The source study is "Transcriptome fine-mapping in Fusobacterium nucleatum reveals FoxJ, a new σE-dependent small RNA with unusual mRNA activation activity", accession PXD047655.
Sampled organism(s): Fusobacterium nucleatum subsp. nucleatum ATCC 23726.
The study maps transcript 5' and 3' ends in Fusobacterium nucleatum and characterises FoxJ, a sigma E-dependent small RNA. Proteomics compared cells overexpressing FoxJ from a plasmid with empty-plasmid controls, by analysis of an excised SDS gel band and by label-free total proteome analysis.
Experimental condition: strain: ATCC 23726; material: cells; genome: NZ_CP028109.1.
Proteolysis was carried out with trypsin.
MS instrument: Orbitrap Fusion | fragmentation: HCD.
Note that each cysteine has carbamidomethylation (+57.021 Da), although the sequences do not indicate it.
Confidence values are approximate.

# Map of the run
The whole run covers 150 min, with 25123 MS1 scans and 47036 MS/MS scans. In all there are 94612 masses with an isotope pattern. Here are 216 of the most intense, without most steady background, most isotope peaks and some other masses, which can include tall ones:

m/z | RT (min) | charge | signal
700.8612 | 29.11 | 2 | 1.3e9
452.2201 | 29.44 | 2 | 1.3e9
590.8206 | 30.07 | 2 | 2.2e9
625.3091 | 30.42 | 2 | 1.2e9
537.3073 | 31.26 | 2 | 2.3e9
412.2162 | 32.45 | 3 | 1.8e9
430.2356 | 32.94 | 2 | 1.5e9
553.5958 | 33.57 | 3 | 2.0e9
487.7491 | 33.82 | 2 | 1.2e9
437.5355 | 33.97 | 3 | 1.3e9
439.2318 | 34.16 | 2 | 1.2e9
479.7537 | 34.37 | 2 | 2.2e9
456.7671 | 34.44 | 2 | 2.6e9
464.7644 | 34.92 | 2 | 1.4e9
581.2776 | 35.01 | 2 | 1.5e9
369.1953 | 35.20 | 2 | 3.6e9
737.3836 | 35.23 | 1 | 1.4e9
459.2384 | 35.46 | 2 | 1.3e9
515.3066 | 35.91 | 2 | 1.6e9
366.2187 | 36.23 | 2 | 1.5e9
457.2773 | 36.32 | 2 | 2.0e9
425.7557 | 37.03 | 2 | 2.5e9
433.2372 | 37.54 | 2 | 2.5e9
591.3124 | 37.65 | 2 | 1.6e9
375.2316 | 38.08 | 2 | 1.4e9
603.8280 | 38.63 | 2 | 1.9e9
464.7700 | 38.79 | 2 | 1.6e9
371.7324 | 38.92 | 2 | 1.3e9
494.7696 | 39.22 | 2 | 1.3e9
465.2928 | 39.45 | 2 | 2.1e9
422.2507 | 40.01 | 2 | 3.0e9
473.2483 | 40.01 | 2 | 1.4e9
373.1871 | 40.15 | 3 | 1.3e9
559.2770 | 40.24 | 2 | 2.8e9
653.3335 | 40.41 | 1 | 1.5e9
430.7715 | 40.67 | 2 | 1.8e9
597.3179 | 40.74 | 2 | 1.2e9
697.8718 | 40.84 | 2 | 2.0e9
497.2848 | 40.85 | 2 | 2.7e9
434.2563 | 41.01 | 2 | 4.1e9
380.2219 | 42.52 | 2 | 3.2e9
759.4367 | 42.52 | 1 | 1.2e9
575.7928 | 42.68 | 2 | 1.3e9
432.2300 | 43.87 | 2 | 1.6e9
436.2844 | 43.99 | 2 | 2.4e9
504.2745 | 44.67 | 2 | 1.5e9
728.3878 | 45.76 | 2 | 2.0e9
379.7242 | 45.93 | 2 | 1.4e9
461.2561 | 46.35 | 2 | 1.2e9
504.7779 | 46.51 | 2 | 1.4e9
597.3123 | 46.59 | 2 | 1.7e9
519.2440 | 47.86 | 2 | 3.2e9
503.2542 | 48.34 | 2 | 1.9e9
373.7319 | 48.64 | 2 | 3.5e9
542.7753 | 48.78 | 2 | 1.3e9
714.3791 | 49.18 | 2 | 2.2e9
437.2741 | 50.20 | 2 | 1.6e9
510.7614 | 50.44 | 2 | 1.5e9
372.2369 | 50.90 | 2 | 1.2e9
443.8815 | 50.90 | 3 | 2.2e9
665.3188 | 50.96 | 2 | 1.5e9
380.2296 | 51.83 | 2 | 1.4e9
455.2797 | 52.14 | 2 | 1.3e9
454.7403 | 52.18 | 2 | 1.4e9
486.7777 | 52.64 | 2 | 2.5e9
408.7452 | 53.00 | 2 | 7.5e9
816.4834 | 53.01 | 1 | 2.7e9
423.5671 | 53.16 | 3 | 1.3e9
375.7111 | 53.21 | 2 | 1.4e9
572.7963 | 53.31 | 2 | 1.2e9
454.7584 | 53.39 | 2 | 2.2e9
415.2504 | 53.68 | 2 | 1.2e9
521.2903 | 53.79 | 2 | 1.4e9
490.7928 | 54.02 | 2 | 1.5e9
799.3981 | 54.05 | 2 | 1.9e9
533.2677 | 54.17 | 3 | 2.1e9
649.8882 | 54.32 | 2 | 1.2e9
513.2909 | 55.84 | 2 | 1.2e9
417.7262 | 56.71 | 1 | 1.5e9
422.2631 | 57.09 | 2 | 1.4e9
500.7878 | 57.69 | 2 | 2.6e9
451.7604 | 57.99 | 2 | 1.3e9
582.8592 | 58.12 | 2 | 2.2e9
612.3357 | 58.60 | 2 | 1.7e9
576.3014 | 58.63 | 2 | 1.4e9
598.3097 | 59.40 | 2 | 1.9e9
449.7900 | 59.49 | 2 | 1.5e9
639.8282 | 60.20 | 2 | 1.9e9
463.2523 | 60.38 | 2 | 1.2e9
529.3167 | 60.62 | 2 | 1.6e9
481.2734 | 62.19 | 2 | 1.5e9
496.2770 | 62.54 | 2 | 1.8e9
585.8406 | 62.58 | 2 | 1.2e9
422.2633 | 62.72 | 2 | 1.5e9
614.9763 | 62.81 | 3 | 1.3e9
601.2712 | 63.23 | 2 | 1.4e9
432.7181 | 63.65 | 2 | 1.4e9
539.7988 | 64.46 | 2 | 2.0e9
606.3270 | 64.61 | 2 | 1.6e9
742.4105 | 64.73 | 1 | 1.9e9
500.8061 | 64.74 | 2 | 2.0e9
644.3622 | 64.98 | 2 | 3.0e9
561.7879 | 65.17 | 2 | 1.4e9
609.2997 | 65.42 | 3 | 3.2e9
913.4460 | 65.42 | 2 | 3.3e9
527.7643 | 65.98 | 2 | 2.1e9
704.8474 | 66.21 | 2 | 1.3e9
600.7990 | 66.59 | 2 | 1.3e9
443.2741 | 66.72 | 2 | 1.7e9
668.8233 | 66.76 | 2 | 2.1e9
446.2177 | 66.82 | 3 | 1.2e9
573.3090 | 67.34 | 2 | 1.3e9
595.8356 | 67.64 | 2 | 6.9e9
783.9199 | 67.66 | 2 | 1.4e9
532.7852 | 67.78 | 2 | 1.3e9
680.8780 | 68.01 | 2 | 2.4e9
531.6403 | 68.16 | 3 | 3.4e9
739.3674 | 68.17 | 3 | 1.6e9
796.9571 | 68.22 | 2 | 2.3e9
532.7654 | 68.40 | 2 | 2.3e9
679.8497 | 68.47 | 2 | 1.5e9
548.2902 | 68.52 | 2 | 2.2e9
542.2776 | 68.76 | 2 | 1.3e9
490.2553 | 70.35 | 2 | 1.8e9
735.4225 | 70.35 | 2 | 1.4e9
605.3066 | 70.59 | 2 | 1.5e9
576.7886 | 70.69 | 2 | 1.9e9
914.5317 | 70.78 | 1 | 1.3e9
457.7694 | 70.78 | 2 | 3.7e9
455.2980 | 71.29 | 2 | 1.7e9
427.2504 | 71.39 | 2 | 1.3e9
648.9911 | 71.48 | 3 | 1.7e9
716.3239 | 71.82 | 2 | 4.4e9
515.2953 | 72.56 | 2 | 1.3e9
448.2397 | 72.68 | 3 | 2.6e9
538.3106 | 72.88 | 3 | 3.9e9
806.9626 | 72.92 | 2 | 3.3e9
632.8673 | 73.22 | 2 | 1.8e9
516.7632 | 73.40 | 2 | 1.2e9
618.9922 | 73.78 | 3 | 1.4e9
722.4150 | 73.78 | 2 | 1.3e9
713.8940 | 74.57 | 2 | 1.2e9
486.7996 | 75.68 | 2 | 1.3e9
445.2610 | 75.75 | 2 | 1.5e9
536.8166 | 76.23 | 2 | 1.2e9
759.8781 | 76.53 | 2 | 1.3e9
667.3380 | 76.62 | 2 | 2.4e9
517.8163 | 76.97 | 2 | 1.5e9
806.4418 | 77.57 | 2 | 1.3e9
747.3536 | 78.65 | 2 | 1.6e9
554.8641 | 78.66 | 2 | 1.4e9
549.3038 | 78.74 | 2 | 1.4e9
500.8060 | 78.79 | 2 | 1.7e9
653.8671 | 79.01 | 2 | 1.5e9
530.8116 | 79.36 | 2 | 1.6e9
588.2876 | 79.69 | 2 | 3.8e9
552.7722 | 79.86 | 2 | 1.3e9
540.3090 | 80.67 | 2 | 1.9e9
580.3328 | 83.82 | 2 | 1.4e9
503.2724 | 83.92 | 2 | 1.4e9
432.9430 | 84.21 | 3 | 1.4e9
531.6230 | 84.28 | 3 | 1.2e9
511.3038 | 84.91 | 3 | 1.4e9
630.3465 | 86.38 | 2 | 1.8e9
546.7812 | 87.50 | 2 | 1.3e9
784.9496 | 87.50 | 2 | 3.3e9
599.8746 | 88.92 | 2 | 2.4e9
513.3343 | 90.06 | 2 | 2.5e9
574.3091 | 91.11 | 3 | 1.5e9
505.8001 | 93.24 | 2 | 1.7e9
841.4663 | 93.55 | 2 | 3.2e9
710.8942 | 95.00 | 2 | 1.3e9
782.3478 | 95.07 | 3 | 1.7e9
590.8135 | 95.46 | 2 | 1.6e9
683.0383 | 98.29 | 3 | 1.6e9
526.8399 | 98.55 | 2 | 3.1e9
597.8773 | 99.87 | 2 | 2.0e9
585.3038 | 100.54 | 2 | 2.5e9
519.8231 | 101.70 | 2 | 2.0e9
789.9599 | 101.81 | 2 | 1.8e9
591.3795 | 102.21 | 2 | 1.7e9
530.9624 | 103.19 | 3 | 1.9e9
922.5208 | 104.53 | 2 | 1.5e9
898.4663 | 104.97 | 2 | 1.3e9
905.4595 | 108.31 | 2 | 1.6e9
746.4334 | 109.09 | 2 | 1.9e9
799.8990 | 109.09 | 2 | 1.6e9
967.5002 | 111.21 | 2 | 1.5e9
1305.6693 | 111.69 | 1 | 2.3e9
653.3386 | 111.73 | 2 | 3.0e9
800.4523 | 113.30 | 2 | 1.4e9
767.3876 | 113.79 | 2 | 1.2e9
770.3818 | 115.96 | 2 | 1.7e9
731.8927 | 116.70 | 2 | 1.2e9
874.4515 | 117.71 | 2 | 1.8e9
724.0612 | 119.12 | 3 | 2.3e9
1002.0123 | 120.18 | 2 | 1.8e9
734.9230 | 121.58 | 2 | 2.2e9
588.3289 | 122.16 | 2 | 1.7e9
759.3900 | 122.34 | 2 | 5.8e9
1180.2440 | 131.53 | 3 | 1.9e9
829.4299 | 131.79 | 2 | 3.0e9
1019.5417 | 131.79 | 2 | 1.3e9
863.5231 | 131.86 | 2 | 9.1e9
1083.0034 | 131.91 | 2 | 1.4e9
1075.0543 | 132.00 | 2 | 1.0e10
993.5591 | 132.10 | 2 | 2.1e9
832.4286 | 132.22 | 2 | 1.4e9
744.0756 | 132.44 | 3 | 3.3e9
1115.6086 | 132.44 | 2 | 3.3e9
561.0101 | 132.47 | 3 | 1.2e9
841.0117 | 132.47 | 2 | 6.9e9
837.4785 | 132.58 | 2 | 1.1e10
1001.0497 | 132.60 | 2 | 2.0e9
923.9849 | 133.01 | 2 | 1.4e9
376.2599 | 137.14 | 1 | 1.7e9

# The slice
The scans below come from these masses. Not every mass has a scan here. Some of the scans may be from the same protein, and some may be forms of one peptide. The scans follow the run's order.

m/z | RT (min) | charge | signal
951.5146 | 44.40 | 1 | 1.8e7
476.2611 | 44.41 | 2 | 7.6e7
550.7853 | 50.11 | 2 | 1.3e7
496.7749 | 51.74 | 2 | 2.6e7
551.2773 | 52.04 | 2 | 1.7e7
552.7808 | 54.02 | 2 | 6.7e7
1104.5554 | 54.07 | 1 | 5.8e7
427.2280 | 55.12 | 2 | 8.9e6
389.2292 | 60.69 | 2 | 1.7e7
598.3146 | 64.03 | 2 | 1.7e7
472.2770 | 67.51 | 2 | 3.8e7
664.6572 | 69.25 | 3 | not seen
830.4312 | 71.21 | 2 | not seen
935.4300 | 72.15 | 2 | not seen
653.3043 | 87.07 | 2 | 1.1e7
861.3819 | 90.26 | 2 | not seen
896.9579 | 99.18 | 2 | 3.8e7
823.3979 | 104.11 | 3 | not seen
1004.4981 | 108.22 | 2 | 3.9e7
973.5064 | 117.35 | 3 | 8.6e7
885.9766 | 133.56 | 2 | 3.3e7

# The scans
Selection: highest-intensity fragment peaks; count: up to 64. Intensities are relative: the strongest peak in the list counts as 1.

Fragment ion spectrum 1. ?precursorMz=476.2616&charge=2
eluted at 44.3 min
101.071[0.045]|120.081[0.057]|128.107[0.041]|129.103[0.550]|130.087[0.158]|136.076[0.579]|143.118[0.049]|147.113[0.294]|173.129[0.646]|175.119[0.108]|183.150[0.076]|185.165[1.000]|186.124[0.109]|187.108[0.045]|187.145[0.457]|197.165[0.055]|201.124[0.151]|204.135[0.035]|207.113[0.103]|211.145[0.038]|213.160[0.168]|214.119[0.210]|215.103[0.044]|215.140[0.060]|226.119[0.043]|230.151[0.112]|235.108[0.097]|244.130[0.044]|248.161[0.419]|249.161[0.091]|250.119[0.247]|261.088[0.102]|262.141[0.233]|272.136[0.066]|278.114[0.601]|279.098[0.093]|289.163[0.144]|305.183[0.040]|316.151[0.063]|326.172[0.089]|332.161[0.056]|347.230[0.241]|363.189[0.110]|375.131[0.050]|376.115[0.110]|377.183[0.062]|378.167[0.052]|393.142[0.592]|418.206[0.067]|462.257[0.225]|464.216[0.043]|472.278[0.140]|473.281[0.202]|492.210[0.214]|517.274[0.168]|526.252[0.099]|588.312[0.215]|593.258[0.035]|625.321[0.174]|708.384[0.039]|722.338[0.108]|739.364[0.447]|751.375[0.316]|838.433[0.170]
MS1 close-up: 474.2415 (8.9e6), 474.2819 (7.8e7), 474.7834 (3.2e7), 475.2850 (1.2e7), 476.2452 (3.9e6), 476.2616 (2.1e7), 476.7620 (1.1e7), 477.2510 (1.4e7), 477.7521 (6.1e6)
Matches:
1) IVNYDVTK, 99%
Source protein: MORN repeat protein (HMPREF0397_1313, D5RDM8)
What each peak is:
- 185.17: a2
- 393.14: int(NYD)
- 136.08: immonium Y
- 129.10: y1-H2O
- 739.36: y6
- 248.16: y2
- 147.11: y1
- 347.23: y3
- 462.26: y4
- 492.21: int(VNYD)
- 625.32: y5
- 838.43: y7
- 213.16: b2
- 130.09: y1-NH3
- 230.15: y2-H2O
- 722.34: y6-NH3
- 316.15: int(DVT)
- 377.18: int(VNY)
- 378.17: int(YDV)

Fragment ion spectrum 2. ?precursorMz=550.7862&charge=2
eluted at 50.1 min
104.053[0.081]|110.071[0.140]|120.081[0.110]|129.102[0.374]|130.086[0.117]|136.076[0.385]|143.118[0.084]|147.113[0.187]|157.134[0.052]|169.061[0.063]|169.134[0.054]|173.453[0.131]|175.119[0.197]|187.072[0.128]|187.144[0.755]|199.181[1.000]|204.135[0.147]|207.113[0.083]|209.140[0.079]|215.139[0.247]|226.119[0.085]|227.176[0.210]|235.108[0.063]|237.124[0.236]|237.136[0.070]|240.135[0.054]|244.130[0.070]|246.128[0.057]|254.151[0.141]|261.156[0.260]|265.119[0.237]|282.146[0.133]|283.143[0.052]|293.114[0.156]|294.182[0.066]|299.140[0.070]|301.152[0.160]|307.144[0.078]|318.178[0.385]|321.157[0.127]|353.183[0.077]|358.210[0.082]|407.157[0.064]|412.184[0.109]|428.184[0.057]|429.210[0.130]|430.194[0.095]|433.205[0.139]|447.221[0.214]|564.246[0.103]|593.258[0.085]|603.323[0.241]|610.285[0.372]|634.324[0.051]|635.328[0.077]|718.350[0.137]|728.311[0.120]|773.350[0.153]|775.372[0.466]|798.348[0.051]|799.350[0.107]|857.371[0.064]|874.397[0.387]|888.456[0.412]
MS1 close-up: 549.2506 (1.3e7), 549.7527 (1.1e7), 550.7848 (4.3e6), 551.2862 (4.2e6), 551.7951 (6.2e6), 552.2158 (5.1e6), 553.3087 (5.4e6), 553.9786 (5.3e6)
Matches:
1) IITYYENGK, 99%
Source protein: MORN repeat protein (HMPREF0397_1313, D5RDM8)
What each peak is:
- 199.18: a2
- 874.40: y7
- 136.08: immonium Y
- 318.18: y3
- 129.10: y1-H2O
- 610.29: y5
- 447.22: y4
- 227.18: b2
- 147.11: y1
- 301.15: y3-NH3
- 773.35: y6
- 204.14: y2
- 429.21: y4-H2O
- 130.09: y1-NH3
- 430.19: y4-NH3
- 593.26: y5-NH3
- 407.16: int(YEN)
- 857.37: y7-NH3
- 428.18: int(TYY)

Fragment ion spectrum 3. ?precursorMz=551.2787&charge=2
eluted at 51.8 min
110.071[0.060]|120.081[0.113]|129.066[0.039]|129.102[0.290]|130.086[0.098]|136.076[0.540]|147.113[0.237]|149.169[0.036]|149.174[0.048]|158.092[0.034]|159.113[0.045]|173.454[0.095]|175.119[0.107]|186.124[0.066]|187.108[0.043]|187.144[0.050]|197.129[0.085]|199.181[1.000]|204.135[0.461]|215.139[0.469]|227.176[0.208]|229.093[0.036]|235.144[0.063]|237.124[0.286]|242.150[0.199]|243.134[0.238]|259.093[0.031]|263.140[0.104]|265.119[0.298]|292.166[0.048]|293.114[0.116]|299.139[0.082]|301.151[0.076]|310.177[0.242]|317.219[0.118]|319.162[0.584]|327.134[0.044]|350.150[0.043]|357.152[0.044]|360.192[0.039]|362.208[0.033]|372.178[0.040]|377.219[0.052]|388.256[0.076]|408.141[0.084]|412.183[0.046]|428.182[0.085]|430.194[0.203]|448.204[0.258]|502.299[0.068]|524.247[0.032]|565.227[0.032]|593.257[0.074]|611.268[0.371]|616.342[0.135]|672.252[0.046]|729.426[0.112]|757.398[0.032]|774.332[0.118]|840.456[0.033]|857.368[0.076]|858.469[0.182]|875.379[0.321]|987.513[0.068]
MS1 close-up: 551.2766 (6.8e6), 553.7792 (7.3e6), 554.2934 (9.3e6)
Compared with scan 2, this peptide measures about 0.98 Da heavier. Shared peaks include scan 2's b2, y1 and y2. Shifted by that mass: scan 2's y3 to 319.16, y4 to 448.20, y5 to 611.27, y6 to 774.33, y7 to 875.38.
Matches:
1) IITYYEN(deam)GK, 99%
Source protein: MORN repeat protein (HMPREF0397_1313, D5RDM8)
What each peak is:
- 199.18: a2
- 319.16: y3
- 136.08: immonium Y
- 215.14: int(IT)
- 204.14: y2
- 611.27: y5
- 875.38: y7
- 265.12: int(TY)
- 129.10: y1-H2O
- 237.12: int(TY-CO)
- 448.20: y4
- 147.11: y1
- 227.18: b2
- 430.19: y4-H2O
- 774.33: y6
- 293.11: int(YE)
- 130.09: y1-NH3
- 428.18: int(TYY)
- 197.13: int(IT-H2O)
- 408.14: int(YEN(deam))
- 299.14: int(YY-CO)
- 857.37: y7-H2O
- 301.15: y3-H2O
- 593.26: y5-H2O
- 186.12: y2-H2O
- 187.14: int(IT-CO)
- 327.13: int(YY)
- 187.11: y2-NH3

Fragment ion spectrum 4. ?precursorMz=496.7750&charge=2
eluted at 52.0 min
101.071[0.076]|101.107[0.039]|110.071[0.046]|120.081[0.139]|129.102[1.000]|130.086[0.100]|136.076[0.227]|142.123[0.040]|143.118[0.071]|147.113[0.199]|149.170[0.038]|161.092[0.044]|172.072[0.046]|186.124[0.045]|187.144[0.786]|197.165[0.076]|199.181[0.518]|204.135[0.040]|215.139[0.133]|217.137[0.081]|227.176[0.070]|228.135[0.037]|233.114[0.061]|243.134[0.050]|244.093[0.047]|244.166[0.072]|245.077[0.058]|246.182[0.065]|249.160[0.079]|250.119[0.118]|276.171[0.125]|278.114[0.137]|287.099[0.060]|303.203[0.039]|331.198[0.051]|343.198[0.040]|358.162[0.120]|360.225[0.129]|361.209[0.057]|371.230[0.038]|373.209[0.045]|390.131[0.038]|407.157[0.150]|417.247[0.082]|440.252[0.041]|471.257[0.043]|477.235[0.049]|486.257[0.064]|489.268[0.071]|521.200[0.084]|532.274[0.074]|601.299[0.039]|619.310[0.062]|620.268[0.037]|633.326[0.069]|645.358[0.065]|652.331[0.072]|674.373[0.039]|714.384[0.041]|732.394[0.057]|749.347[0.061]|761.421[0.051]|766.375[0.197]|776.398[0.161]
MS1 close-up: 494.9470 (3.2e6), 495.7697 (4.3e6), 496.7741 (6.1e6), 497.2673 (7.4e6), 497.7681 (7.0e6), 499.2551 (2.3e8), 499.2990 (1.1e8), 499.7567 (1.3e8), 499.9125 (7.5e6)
Matches:
1) LINYENVK, 85%
2) IINYENVK, 15%
Source protein: Threonine/alanine tRNA ligase second additional domain protein (HMPREF0397_2077, D5RFU2)
What each peak is for the first candidate:
- 129.10: y1-H2O
- 199.18: a2
- 136.08: immonium Y
- 147.11: y1
- 766.38: y6
- 407.16: int(NYE)
- 360.23: y3
- 130.09: y1-NH3
- 521.20: int(NYEN)
- 652.33: y5
- 489.27: y4
- 227.18: b2
- 633.33: b5
- 246.18: y2
- 749.35: y6-NH3
- 471.26: y4-H2O
- 343.20: y3-NH3
- 101.11: immonium K
Probable second peptide in the scan: KLEDFKVD (2+), giving y2 233.11, y3 361.21, b3 371.23, b4 486.26, b6 761.42

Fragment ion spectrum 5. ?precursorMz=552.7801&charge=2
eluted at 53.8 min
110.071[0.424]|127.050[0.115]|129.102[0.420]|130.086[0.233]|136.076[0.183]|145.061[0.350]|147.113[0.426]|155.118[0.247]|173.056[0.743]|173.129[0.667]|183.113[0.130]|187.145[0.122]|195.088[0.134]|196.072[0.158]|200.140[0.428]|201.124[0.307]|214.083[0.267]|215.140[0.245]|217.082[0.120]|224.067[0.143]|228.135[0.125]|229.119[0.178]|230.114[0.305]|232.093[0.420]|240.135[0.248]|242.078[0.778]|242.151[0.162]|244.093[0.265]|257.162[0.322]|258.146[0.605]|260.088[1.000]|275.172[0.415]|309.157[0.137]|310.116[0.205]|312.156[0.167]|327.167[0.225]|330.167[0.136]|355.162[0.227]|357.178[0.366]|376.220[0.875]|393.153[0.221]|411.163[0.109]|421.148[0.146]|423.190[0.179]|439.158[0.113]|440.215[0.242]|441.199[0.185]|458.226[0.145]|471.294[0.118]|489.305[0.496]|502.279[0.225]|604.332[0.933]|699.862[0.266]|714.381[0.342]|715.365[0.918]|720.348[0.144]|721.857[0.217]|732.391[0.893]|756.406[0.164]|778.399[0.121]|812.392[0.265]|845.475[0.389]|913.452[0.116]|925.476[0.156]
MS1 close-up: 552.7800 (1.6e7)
Matches:
1) DGSLQDLTQK, 99%
Source protein: MORN repeat protein (HMPREF0397_1313, D5RDM8)
What each peak is:
- 260.09: b3
- 604.33: y5
- 715.37: y6-NH3
- 732.39: y6
- 376.22: y3
- 242.08: b3-H2O
- 173.06: b2
- 173.13: int(SL-CO)
- 258.15: y2-NH3
- 489.31: y4
- 147.11: y1
- 232.09: a3
- 129.10: y1-H2O
- 275.17: y2
- 845.48: y7
- 357.18: int(LQD)
- 145.06: a2
- 714.38: y6-H2O
- 257.16: y2-H2O
- 201.12: int(SL)
- 230.11: int(TQ)
- 244.09: int(QD)
- 215.14: int(LT)
- 130.09: y1-NH3
- 355.16: b4-H2O
- 229.12: int(DL)
- 312.16: int(DLT-H2O)
- 242.15: int(LQ)
- 458.23: int(QDLT)
- 330.17: int(DLT)
- 183.11: int(SL-H2O)
- 187.15: int(LT-CO)
- 471.29: y4-H2O

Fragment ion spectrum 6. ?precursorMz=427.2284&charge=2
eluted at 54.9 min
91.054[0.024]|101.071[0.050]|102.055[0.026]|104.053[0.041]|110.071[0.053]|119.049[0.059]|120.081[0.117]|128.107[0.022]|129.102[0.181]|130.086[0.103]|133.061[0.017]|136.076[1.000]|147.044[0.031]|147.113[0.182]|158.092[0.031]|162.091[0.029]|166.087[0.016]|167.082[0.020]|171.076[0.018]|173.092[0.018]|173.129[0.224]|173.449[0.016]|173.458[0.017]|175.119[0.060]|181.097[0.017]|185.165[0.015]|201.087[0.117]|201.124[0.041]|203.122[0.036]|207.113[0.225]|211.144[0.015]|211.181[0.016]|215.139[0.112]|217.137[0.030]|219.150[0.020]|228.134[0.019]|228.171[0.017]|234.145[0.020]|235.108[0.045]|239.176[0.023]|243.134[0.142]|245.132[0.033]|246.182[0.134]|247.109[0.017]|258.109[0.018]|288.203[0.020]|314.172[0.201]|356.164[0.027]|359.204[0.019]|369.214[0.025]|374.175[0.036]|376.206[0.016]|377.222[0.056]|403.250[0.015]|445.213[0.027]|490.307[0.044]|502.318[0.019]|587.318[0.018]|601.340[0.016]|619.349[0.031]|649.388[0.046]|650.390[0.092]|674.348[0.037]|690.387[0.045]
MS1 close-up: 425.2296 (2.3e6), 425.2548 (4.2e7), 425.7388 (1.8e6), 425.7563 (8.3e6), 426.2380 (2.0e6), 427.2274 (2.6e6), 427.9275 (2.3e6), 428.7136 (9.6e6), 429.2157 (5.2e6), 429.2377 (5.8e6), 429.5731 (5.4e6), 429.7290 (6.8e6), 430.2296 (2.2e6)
Matches:
1) YAELMVK, 99%
Source protein: Threonine/alanine tRNA ligase second additional domain protein (HMPREF0397_2077, D5RFU2)
What each peak is:
- 136.08: immonium Y
- 207.11: a2
- 314.17: int(AEL)
- 147.11: y1
- 129.10: y1-H2O
- 243.13: int(EL)
- 246.18: y2
- 201.09: int(AE)
- 215.14: int(EL-CO)
- 130.09: y1-NH3
- 377.22: y3
- 690.39: y6
- 235.11: b2
- 490.31: y4
- 104.05: immonium M
- 374.18: int(ELM)
- 245.13: int(LM)
- 619.35: y5
- 217.14: int(LM-CO)
- 356.16: int(ELM-H2O)
- 445.21: int(AELM)
- 102.06: immonium E
- 173.09: int(AE-CO)
- 228.17: y2-H2O
- 601.34: y5-H2O

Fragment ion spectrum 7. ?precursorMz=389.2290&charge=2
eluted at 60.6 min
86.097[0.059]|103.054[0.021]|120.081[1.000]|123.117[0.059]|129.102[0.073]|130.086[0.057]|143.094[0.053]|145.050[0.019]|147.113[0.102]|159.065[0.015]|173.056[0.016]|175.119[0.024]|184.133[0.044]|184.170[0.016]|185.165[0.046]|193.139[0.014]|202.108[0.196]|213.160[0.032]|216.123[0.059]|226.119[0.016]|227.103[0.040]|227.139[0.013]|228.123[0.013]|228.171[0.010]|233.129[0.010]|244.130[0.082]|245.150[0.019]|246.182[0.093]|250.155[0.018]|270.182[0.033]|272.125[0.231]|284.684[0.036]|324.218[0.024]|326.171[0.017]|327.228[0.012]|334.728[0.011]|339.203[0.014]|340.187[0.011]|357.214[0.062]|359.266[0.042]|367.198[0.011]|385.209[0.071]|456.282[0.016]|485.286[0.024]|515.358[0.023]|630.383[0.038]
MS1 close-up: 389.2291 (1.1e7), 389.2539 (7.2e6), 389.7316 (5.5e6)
Matches:
1) FN(deam)GVLVK, 99%
Source protein: MORN repeat protein (HMPREF0397_1313, D5RDM8)
What each peak is:
- 120.08: immonium F
- 272.13: int(N(deam)GV)
- 147.11: y1
- 246.18: y2
- 129.10: y1-H2O
- 385.21: int(N(deam)GVL)
- 86.10: immonium L/I
- 130.09: y1-NH3
- 185.17: int(VL-CO)
- 359.27: y3
- 630.38: y6
- 270.18: int(GVL)
- 213.16: int(VL)
- 515.36: y5
- 173.06: int(N(deam)G)
- 228.17: y2-H2O

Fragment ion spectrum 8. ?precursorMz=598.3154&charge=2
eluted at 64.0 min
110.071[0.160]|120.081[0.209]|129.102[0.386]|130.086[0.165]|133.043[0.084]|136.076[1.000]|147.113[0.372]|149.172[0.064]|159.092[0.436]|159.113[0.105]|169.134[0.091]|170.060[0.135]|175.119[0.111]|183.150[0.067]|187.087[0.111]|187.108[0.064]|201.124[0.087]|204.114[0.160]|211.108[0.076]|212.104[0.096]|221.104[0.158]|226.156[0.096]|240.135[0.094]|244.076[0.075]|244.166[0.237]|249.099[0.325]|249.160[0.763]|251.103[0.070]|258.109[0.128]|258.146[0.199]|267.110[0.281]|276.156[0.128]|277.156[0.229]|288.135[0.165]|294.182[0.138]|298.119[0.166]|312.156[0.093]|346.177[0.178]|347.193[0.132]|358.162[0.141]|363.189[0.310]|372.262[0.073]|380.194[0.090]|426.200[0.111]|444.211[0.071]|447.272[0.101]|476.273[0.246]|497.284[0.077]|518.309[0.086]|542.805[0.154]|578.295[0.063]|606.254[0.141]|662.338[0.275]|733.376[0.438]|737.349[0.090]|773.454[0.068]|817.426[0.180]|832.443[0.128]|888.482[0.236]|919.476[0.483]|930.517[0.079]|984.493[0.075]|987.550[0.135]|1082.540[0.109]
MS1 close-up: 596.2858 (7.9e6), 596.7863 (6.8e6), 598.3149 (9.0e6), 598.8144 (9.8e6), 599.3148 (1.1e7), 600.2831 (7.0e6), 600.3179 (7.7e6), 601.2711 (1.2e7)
Matches:
1) IYSVAGELSEK, 99%
Source protein: Mg chelatase-like protein (comM, D5RF98)
What each peak is:
- 136.08: immonium Y
- 249.16: a2
- 919.48: y9
- 733.38: y7
- 129.10: y1-H2O
- 147.11: y1
- 363.19: y3
- 662.34: y6
- 476.27: y4
- 277.16: b2
- 258.15: y2-H2O
- 346.18: b3-H2O
- 130.09: y1-NH3
- 276.16: y2
- 258.11: int(AGE)
- 832.44: y8
- 1082.54: y10
- 159.11: int(SV-CO)
- 201.12: int(LS)
- 251.10: int(YS)
- 187.11: int(SV)

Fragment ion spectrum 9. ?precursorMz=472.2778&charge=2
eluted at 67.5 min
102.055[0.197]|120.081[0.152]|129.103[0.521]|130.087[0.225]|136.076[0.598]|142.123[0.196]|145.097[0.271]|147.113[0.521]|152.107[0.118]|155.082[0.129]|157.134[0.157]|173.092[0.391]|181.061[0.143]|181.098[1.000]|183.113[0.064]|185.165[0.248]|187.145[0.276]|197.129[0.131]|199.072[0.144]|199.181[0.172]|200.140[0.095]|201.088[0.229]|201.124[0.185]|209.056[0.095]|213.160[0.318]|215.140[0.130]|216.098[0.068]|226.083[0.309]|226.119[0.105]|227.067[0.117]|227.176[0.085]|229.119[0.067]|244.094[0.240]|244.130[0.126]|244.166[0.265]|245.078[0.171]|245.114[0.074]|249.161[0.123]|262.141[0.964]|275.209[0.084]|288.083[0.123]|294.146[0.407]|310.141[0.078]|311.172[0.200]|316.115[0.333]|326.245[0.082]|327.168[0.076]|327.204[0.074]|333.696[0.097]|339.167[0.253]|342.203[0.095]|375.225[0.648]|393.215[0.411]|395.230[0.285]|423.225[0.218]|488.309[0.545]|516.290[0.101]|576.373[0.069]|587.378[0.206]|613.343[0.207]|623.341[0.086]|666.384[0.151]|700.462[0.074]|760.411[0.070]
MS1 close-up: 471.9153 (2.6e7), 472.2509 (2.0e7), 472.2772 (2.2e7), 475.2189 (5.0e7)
Matches:
1) ENLVILDK, 99%
Source protein: Threonine/alanine tRNA ligase second additional domain protein (HMPREF0397_2077, D5RFU2)
What each peak is:
- 262.14: y2
- 375.23: y3
- 488.31: y4
- 129.10: y1-H2O
- 147.11: y1
- 226.08: b2-H2O
- 339.17: b3-H2O
- 244.09: b2
- 130.09: y1-NH3
- 587.38: y5
- 102.06: a1
- 244.13: y2-H2O
- 227.07: b2-NH3
- 342.20: int(ILD)
- 326.25: int(LVI)
- 327.20: int(NLV)
- 700.46: y6
- 245.11: y2-NH3
- 216.10: a2

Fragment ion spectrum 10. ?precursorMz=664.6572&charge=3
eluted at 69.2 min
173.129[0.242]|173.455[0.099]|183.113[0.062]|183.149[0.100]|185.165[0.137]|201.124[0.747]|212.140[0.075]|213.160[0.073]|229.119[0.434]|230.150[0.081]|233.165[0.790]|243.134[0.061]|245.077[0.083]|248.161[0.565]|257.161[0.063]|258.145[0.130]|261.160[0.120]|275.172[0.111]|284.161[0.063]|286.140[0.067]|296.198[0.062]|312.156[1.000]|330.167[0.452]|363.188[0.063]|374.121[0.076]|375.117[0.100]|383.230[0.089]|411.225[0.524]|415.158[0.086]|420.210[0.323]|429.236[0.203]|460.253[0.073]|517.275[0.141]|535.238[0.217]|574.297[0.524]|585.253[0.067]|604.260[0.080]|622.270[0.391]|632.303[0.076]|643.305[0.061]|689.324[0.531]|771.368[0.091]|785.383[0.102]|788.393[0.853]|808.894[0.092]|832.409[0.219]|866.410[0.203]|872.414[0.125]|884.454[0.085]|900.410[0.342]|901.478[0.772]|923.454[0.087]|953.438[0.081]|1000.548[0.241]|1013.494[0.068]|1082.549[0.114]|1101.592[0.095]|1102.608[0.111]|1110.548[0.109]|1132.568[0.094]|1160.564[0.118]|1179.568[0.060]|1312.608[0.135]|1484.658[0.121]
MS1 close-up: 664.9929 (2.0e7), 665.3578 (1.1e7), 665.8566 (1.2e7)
Matches:
1) FLDEEIRGAEPISN(deam)GDTK, 90%
Source protein: MORN repeat protein (HMPREF0397_1313, D5RDM8)
What each peak is:
- 233.17: a2
- 248.16: y2
- 411.23: int(AEPI)
- 622.27: y6
- 420.21: y4
- 832.41: y8
- 535.24: y5
- 866.41: y16 2+
- 261.16: b2
- 1160.56: b10
- 375.12: int(SN(deam)GD)
- 1132.57: a10
- 808.89: y15 2+
- 230.15: y2-H2O
- 604.26: y6-H2O
- 374.12: int(DEE)
- 585.25: int(PISN(deam)GD)
- 363.19: y3

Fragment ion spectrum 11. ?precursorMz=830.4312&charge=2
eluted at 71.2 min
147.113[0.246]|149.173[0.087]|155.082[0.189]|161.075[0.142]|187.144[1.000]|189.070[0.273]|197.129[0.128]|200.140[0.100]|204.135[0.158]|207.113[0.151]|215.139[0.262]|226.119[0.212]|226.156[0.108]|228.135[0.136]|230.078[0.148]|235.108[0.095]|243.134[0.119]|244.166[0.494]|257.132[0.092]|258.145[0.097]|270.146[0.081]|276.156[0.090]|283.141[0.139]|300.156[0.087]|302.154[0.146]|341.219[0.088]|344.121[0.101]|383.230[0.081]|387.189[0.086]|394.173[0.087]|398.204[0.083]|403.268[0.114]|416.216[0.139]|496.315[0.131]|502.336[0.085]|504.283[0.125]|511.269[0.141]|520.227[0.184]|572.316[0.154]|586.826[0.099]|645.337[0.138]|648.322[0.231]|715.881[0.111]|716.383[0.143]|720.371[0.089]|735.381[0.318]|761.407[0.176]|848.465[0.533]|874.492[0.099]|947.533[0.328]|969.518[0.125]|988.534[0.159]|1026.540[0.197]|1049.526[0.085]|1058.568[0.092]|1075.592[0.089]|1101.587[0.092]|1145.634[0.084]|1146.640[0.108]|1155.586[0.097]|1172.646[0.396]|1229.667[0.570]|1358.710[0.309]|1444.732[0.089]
Matches:
1) GMIEGPQVLYRPN(deam)GK, 90%
Source protein: MORN repeat protein (HMPREF0397_1313, D5RDM8)
What each peak is:
- 1229.67: y11
- 848.47: y7
- 1172.65: y10
- 947.53: y8
- 735.38: y6
- 1358.71: y12
- 189.07: b2
- 147.11: y1
- 204.14: y2
- 572.32: y5
- 302.15: b3
- 161.08: a2
- 283.14: int(GPQ)
- 416.22: y4
- 504.28: int(QVLY)
- 586.83: y10 2+
- 1058.57: y9-NH3
- 1075.59: y9
- 341.22: int(QVL)
- 300.16: int(IEG)
- 398.20: y4-H2O

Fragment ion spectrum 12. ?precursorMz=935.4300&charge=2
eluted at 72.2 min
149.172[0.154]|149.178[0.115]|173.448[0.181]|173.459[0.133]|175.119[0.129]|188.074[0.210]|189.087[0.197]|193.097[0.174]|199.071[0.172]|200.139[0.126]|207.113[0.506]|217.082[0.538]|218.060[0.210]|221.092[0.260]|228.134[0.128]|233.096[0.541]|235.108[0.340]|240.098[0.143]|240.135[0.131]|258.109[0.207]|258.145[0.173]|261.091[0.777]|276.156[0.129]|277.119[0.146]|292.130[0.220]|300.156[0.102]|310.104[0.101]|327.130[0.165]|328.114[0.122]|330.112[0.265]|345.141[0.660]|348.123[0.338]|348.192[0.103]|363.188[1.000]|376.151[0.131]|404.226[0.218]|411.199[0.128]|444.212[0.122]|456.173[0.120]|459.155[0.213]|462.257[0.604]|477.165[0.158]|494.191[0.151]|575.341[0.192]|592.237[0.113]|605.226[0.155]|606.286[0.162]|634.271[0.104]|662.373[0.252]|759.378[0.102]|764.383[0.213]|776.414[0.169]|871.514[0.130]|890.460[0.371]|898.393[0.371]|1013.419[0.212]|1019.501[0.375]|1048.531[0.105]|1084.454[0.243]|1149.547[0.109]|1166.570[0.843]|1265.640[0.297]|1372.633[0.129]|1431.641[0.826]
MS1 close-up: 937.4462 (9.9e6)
Matches:
1) MESEQVFENNSLVSEK, 99%
Source protein: MORN repeat protein (HMPREF0397_1313, D5RDM8)
What each peak is:
- 363.19: y3
- 1166.57: y10
- 261.09: b2
- 345.14: int(SEQ)
- 462.26: y4
- 233.10: a2
- 217.08: int(ES)
- 1019.50: y9
- 890.46: y8
- 348.12: b3
- 1265.64: y11
- 330.11: b3-H2O
- 662.37: y6
- 459.16: b4-H2O
- 258.11: int(EQ)
- 189.09: int(ES-CO)
- 575.34: y5
- 258.15: y2-H2O
- 199.07: int(ES-H2O)
- 776.41: y7
- 327.13: int(SEQ-H2O)
- 477.17: b4
- 605.23: b5
- 277.12: int(FE)
- 240.10: int(EQ-H2O)
- 276.16: y2
- 228.13: int(QV)
- 200.14: int(QV-CO)
- 444.21: int(SEQV)
- 1149.55: y10-NH3

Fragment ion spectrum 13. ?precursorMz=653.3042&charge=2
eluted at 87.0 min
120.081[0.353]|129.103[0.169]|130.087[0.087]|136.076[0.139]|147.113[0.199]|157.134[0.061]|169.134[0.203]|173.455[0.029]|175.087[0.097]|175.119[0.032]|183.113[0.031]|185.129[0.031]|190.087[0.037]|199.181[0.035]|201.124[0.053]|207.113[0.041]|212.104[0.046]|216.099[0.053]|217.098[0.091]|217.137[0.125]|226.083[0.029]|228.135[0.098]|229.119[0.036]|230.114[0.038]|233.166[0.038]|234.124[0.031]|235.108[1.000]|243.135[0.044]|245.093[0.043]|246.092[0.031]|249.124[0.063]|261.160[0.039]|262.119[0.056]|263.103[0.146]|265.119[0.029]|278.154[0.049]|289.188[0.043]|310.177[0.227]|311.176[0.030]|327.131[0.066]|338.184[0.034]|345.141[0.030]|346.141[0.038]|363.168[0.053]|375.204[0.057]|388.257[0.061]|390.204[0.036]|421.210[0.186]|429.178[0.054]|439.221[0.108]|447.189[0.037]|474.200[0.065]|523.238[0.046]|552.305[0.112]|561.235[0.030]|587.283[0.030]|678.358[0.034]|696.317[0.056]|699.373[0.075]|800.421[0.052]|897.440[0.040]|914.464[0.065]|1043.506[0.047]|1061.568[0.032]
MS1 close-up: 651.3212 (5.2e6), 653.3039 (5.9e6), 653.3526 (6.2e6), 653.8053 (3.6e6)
Matches:
1) DFENTFIEYK, 99%
Source protein: Threonine/alanine tRNA ligase second additional domain protein (HMPREF0397_2077, D5RFU2)
What each peak is:
- 235.11: a2
- 120.08: immonium F
- 310.18: y2
- 147.11: y1
- 421.21: y3-H2O
- 129.10: y1-H2O
- 263.10: b2
- 136.08: immonium Y
- 552.31: y4
- 439.22: y3
- 130.09: y1-NH3
- 699.37: y5
- 327.13: int(ENT-H2O)
- 914.46: y7
- 249.12: int(TF)
- 216.10: int(NT)
- 363.17: int(NTF)
- 800.42: y6
- 1043.51: y8
- 243.14: int(IE)
- 245.09: b2-H2O
- 897.44: y7-NH3
- 261.16: int(FI)
- 233.17: int(FI-CO)
- 390.20: int(FIE)
- 345.14: int(ENT)
- 587.28: y9-NH3 2+

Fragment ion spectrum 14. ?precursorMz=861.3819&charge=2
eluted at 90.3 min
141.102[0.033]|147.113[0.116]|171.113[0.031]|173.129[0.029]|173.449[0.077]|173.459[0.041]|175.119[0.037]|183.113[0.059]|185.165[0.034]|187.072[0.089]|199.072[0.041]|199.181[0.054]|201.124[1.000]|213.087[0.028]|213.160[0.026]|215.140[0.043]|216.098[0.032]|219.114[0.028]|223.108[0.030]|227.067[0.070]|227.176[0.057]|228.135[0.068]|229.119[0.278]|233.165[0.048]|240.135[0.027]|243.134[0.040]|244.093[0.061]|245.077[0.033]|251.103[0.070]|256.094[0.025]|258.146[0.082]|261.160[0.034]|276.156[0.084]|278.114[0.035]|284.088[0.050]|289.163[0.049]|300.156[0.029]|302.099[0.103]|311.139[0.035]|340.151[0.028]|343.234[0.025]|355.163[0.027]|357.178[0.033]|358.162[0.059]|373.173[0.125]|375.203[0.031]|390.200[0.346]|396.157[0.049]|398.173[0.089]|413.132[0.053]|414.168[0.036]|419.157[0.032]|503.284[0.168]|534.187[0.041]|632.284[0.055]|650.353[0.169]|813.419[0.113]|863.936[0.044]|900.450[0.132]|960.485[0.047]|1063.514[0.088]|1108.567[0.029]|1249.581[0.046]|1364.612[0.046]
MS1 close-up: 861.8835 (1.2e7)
Matches:
1) DLEDGEYSYFINEK, 99%
Source protein: Threonine/alanine tRNA ligase second additional domain protein (HMPREF0397_2077, D5RFU2)
What each peak is:
- 201.12: a2
- 390.20: y3
- 229.12: b2
- 650.35: y5
- 503.28: y4
- 900.45: y7
- 373.17: y3-NH3
- 147.11: y1
- 813.42: y6
- 302.10: int(EDG)
- 187.07: int(GE)
- 398.17: int(SYF)
- 1063.51: y8
- 276.16: y2
- 258.15: y2-H2O
- 227.07: int(ED-H2O)
- 251.10: int(YS)
- 228.14: int(IN)
- 244.09: int(NE)
- 358.16: b3
- 284.09: int(EDG-H2O)
- 396.16: int(YSY-H2O)
- 233.17: int(FI-CO)
- 1249.58: y10
- 1364.61: y11
- 215.14: int(LE-CO)
- 243.13: int(LE)
- 414.17: int(YSY)
- 311.14: int(YF)
- 261.16: int(FI)
- 245.08: int(ED)
- 357.18: int(INE)
- 216.10: int(NE-CO)
- 375.20: int(FIN)
- 223.11: int(YS-CO)
- 340.15: b3-H2O

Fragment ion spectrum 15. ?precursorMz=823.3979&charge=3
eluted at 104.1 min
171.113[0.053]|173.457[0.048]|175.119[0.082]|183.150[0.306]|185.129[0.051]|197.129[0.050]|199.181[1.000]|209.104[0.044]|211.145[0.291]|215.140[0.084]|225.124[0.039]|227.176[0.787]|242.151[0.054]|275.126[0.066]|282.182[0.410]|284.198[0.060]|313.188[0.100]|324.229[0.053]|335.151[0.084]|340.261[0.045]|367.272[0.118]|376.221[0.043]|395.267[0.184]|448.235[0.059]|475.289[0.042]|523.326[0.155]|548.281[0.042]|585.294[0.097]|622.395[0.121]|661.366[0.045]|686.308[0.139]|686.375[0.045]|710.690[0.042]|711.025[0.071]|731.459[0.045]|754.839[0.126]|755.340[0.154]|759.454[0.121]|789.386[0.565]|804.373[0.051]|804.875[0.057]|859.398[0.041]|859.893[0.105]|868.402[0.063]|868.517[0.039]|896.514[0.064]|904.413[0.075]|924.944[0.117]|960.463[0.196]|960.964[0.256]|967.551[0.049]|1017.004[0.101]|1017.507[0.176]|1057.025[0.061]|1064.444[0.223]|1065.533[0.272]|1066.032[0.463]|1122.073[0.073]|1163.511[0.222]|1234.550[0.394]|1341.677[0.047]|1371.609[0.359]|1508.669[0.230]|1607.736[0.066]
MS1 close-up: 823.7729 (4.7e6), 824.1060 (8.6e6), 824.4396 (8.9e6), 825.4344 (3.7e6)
Matches: no peptide assigned

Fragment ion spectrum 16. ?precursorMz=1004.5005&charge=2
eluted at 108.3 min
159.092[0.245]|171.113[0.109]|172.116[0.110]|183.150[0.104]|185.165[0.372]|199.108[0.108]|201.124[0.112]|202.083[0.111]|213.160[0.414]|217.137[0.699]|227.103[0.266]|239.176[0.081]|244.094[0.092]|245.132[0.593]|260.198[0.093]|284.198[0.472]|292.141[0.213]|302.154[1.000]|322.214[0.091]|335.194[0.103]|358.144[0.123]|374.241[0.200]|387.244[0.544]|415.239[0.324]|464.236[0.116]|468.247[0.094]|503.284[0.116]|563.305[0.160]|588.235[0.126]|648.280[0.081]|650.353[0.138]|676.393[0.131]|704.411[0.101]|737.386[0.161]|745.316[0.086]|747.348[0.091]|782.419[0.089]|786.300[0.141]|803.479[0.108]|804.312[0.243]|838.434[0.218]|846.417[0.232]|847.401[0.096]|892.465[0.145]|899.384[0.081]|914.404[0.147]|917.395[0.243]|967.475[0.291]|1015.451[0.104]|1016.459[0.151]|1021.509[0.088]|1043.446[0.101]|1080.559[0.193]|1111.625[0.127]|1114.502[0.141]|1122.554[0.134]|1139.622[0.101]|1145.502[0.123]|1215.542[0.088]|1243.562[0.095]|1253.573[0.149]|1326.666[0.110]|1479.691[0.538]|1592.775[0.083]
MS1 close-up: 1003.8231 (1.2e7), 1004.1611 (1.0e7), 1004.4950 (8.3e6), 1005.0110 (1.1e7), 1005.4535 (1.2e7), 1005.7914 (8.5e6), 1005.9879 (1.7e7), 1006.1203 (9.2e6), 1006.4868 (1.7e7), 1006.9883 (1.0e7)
Matches:
1) MIGILPEMTESEIVESTK at M+1, 99%
Source protein: Mg chelatase-like protein (comM, D5RF98)
What each peak is:
- 302.15: b3
- 217.14: a2
- 245.13: b2
- 387.24: a4
- 1479.69: y13
- 284.20: int(IGI)
- 415.24: b4
- 563.31: y5
- 892.47: y8
- 1122.55: y10
- 676.39: y6
- 588.24: int(PEMTE)
- 358.14: int(PEM)
- 464.24: y4
- 335.19: y3
- 1021.51: y9
- 1592.78: y14

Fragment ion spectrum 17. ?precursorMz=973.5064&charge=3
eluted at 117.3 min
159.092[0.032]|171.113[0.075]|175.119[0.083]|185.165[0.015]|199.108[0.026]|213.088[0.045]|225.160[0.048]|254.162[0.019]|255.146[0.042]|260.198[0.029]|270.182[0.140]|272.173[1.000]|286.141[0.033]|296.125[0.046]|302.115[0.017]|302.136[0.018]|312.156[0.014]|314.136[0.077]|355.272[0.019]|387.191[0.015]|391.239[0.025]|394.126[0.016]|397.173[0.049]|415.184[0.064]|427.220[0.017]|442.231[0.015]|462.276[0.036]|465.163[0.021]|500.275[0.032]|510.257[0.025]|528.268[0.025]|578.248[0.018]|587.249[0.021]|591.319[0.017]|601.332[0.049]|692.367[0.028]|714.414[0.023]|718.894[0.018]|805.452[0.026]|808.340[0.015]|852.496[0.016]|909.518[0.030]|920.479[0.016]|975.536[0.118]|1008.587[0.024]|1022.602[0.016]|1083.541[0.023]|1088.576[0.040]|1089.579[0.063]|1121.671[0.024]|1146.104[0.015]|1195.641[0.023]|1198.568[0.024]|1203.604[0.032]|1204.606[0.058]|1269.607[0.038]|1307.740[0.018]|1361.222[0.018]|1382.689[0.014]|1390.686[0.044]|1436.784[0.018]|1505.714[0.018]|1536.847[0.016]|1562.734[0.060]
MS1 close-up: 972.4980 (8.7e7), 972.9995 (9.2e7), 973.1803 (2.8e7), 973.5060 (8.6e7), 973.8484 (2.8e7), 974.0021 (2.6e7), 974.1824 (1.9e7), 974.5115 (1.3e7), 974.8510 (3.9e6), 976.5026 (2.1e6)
Matches: unknown
Seems to contain ions of: TPDTIVAVRPLSEGVIADYDITEAMIK (3+), giving b2 199.11, y2 260.20, b3 314.14, y3 391.24, b4 415.18, y4 462.28, b5 528.27, y5 591.32, y6 692.37, y7 805.45, y8 920.48, y9 1083.54, y10 1198.57, y11 1269.61, y12 1382.69, b14 1436.78

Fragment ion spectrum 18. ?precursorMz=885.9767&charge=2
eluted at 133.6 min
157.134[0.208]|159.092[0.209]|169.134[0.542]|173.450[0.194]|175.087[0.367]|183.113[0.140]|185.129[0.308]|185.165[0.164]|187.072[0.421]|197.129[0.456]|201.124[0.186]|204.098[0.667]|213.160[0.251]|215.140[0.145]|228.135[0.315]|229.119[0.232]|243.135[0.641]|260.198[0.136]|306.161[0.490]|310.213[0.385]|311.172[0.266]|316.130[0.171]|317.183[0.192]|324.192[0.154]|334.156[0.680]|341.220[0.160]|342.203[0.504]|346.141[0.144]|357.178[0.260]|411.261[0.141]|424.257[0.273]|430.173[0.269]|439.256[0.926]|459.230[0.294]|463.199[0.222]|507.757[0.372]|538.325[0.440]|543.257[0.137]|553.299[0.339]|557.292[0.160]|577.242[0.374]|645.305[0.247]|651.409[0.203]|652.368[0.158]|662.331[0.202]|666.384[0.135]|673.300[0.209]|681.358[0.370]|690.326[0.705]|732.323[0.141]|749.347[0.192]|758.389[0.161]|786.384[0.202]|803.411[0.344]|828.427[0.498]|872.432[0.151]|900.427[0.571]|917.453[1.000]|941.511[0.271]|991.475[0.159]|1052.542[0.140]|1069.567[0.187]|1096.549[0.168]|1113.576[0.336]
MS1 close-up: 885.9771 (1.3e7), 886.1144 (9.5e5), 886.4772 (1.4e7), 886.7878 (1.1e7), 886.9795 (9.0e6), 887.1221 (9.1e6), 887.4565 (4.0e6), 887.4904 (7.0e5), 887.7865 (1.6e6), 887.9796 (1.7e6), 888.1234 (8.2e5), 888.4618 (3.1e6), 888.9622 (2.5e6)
Matches:
1) FWENILNPVLEVLAN, 99%
Source protein: MORN repeat protein (HMPREF0397_1313, D5RDM8)
What each peak is:
- 917.45: b7
- 439.26: int(PVLE)
- 690.33: b5
- 334.16: b2
- 204.10: y2
- 900.43: b7-NH3
- 342.20: int(VLE)
- 306.16: a2
- 538.33: int(PVLEV)
- 187.07: y2-NH3
- 310.21: int(PVL)
- 577.24: b4
- 803.41: b6
- 1113.58: b9
- 424.26: int(LNPV)
- 430.17: int(WEN)
- 311.17: int(NPV)
- 357.18: int(ENI)
- 463.20: b3
- 159.09: immonium W
- 673.30: b5-NH3
- 651.41: int(PVLEVL)
- 662.33: a5
- 786.38: b6-NH3
- 317.18: y3
- 1096.55: b9-NH3
- 341.22: int(NIL)
- 324.19: int(VLE-H2O)
- 543.26: int(WENI)
Probable second peptide in the scan: QYASDIALEVVNDAVQIFGGSGYLK (3+), giving y2 260.20, y7 681.36, b7 749.35, y8 828.43, y9 941.51, b9 991.48, y10 1069.57

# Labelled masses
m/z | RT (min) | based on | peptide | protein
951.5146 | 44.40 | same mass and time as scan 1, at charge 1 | IVNYDVTK | MORN repeat protein (D5RDM8)
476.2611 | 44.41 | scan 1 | IVNYDVTK | MORN repeat protein (D5RDM8)
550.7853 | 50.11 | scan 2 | IITYYENGK | MORN repeat protein (D5RDM8)
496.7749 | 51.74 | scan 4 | LINYENVK | Threonine/alanine tRNA ligase second additional domain protein (D5RFU2)
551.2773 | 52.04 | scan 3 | IITYYEN(deam)GK | MORN repeat protein (D5RDM8)
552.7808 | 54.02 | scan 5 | DGSLQDLTQK | MORN repeat protein (D5RDM8)
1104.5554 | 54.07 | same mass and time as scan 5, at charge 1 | DGSLQDLTQK | MORN repeat protein (D5RDM8)
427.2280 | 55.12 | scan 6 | YAELMVK | Threonine/alanine tRNA ligase second additional domain protein (D5RFU2)
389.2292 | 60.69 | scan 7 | FN(deam)GVLVK | MORN repeat protein (D5RDM8)
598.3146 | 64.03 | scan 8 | IYSVAGELSEK | comM
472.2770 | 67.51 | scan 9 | ENLVILDK | Threonine/alanine tRNA ligase second additional domain protein (D5RFU2)
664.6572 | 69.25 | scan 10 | FLDEEIRGAEPISN(deam)GDTK | MORN repeat protein (D5RDM8)
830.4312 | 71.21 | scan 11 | GMIEGPQVLYRPN(deam)GK | MORN repeat protein (D5RDM8)
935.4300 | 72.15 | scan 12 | MESEQVFENNSLVSEK | MORN repeat protein (D5RDM8)
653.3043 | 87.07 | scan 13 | DFENTFIEYK | Threonine/alanine tRNA ligase second additional domain protein (D5RFU2)
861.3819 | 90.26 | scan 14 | DLEDGEYSYFINEK | Threonine/alanine tRNA ligase second additional domain protein (D5RFU2)
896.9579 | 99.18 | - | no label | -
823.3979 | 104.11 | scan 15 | no label | -
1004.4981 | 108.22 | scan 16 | MIGILPEMTESEIVESTK at M+1 | comM
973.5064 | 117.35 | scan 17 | no label | -
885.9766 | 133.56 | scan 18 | FWENILNPVLEVLAN | MORN repeat protein (D5RDM8)

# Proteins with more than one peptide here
- Scans 1, 2, 3, 5, 7, 10, 11, 12 and 18: 8 peptides of MORN repeat protein (HMPREF0397_1313, D5RDM8). These scans cover residues 44-51, 65-71, 110-140, 216-225, 253-261 and 285-317 of its 317 residues.
- Scans 4, 6, 9, 13 and 14: 5 peptides of Threonine/alanine tRNA ligase second additional domain protein (HMPREF0397_2077, D5RFU2). These scans cover residues 48-69, 194-201 and 265-281 of its 373 residues.
- Scans 8 and 16: 2 peptides of Mg chelatase-like protein (comM, D5RF98). These scans cover residues 232-260 of its 499 residues.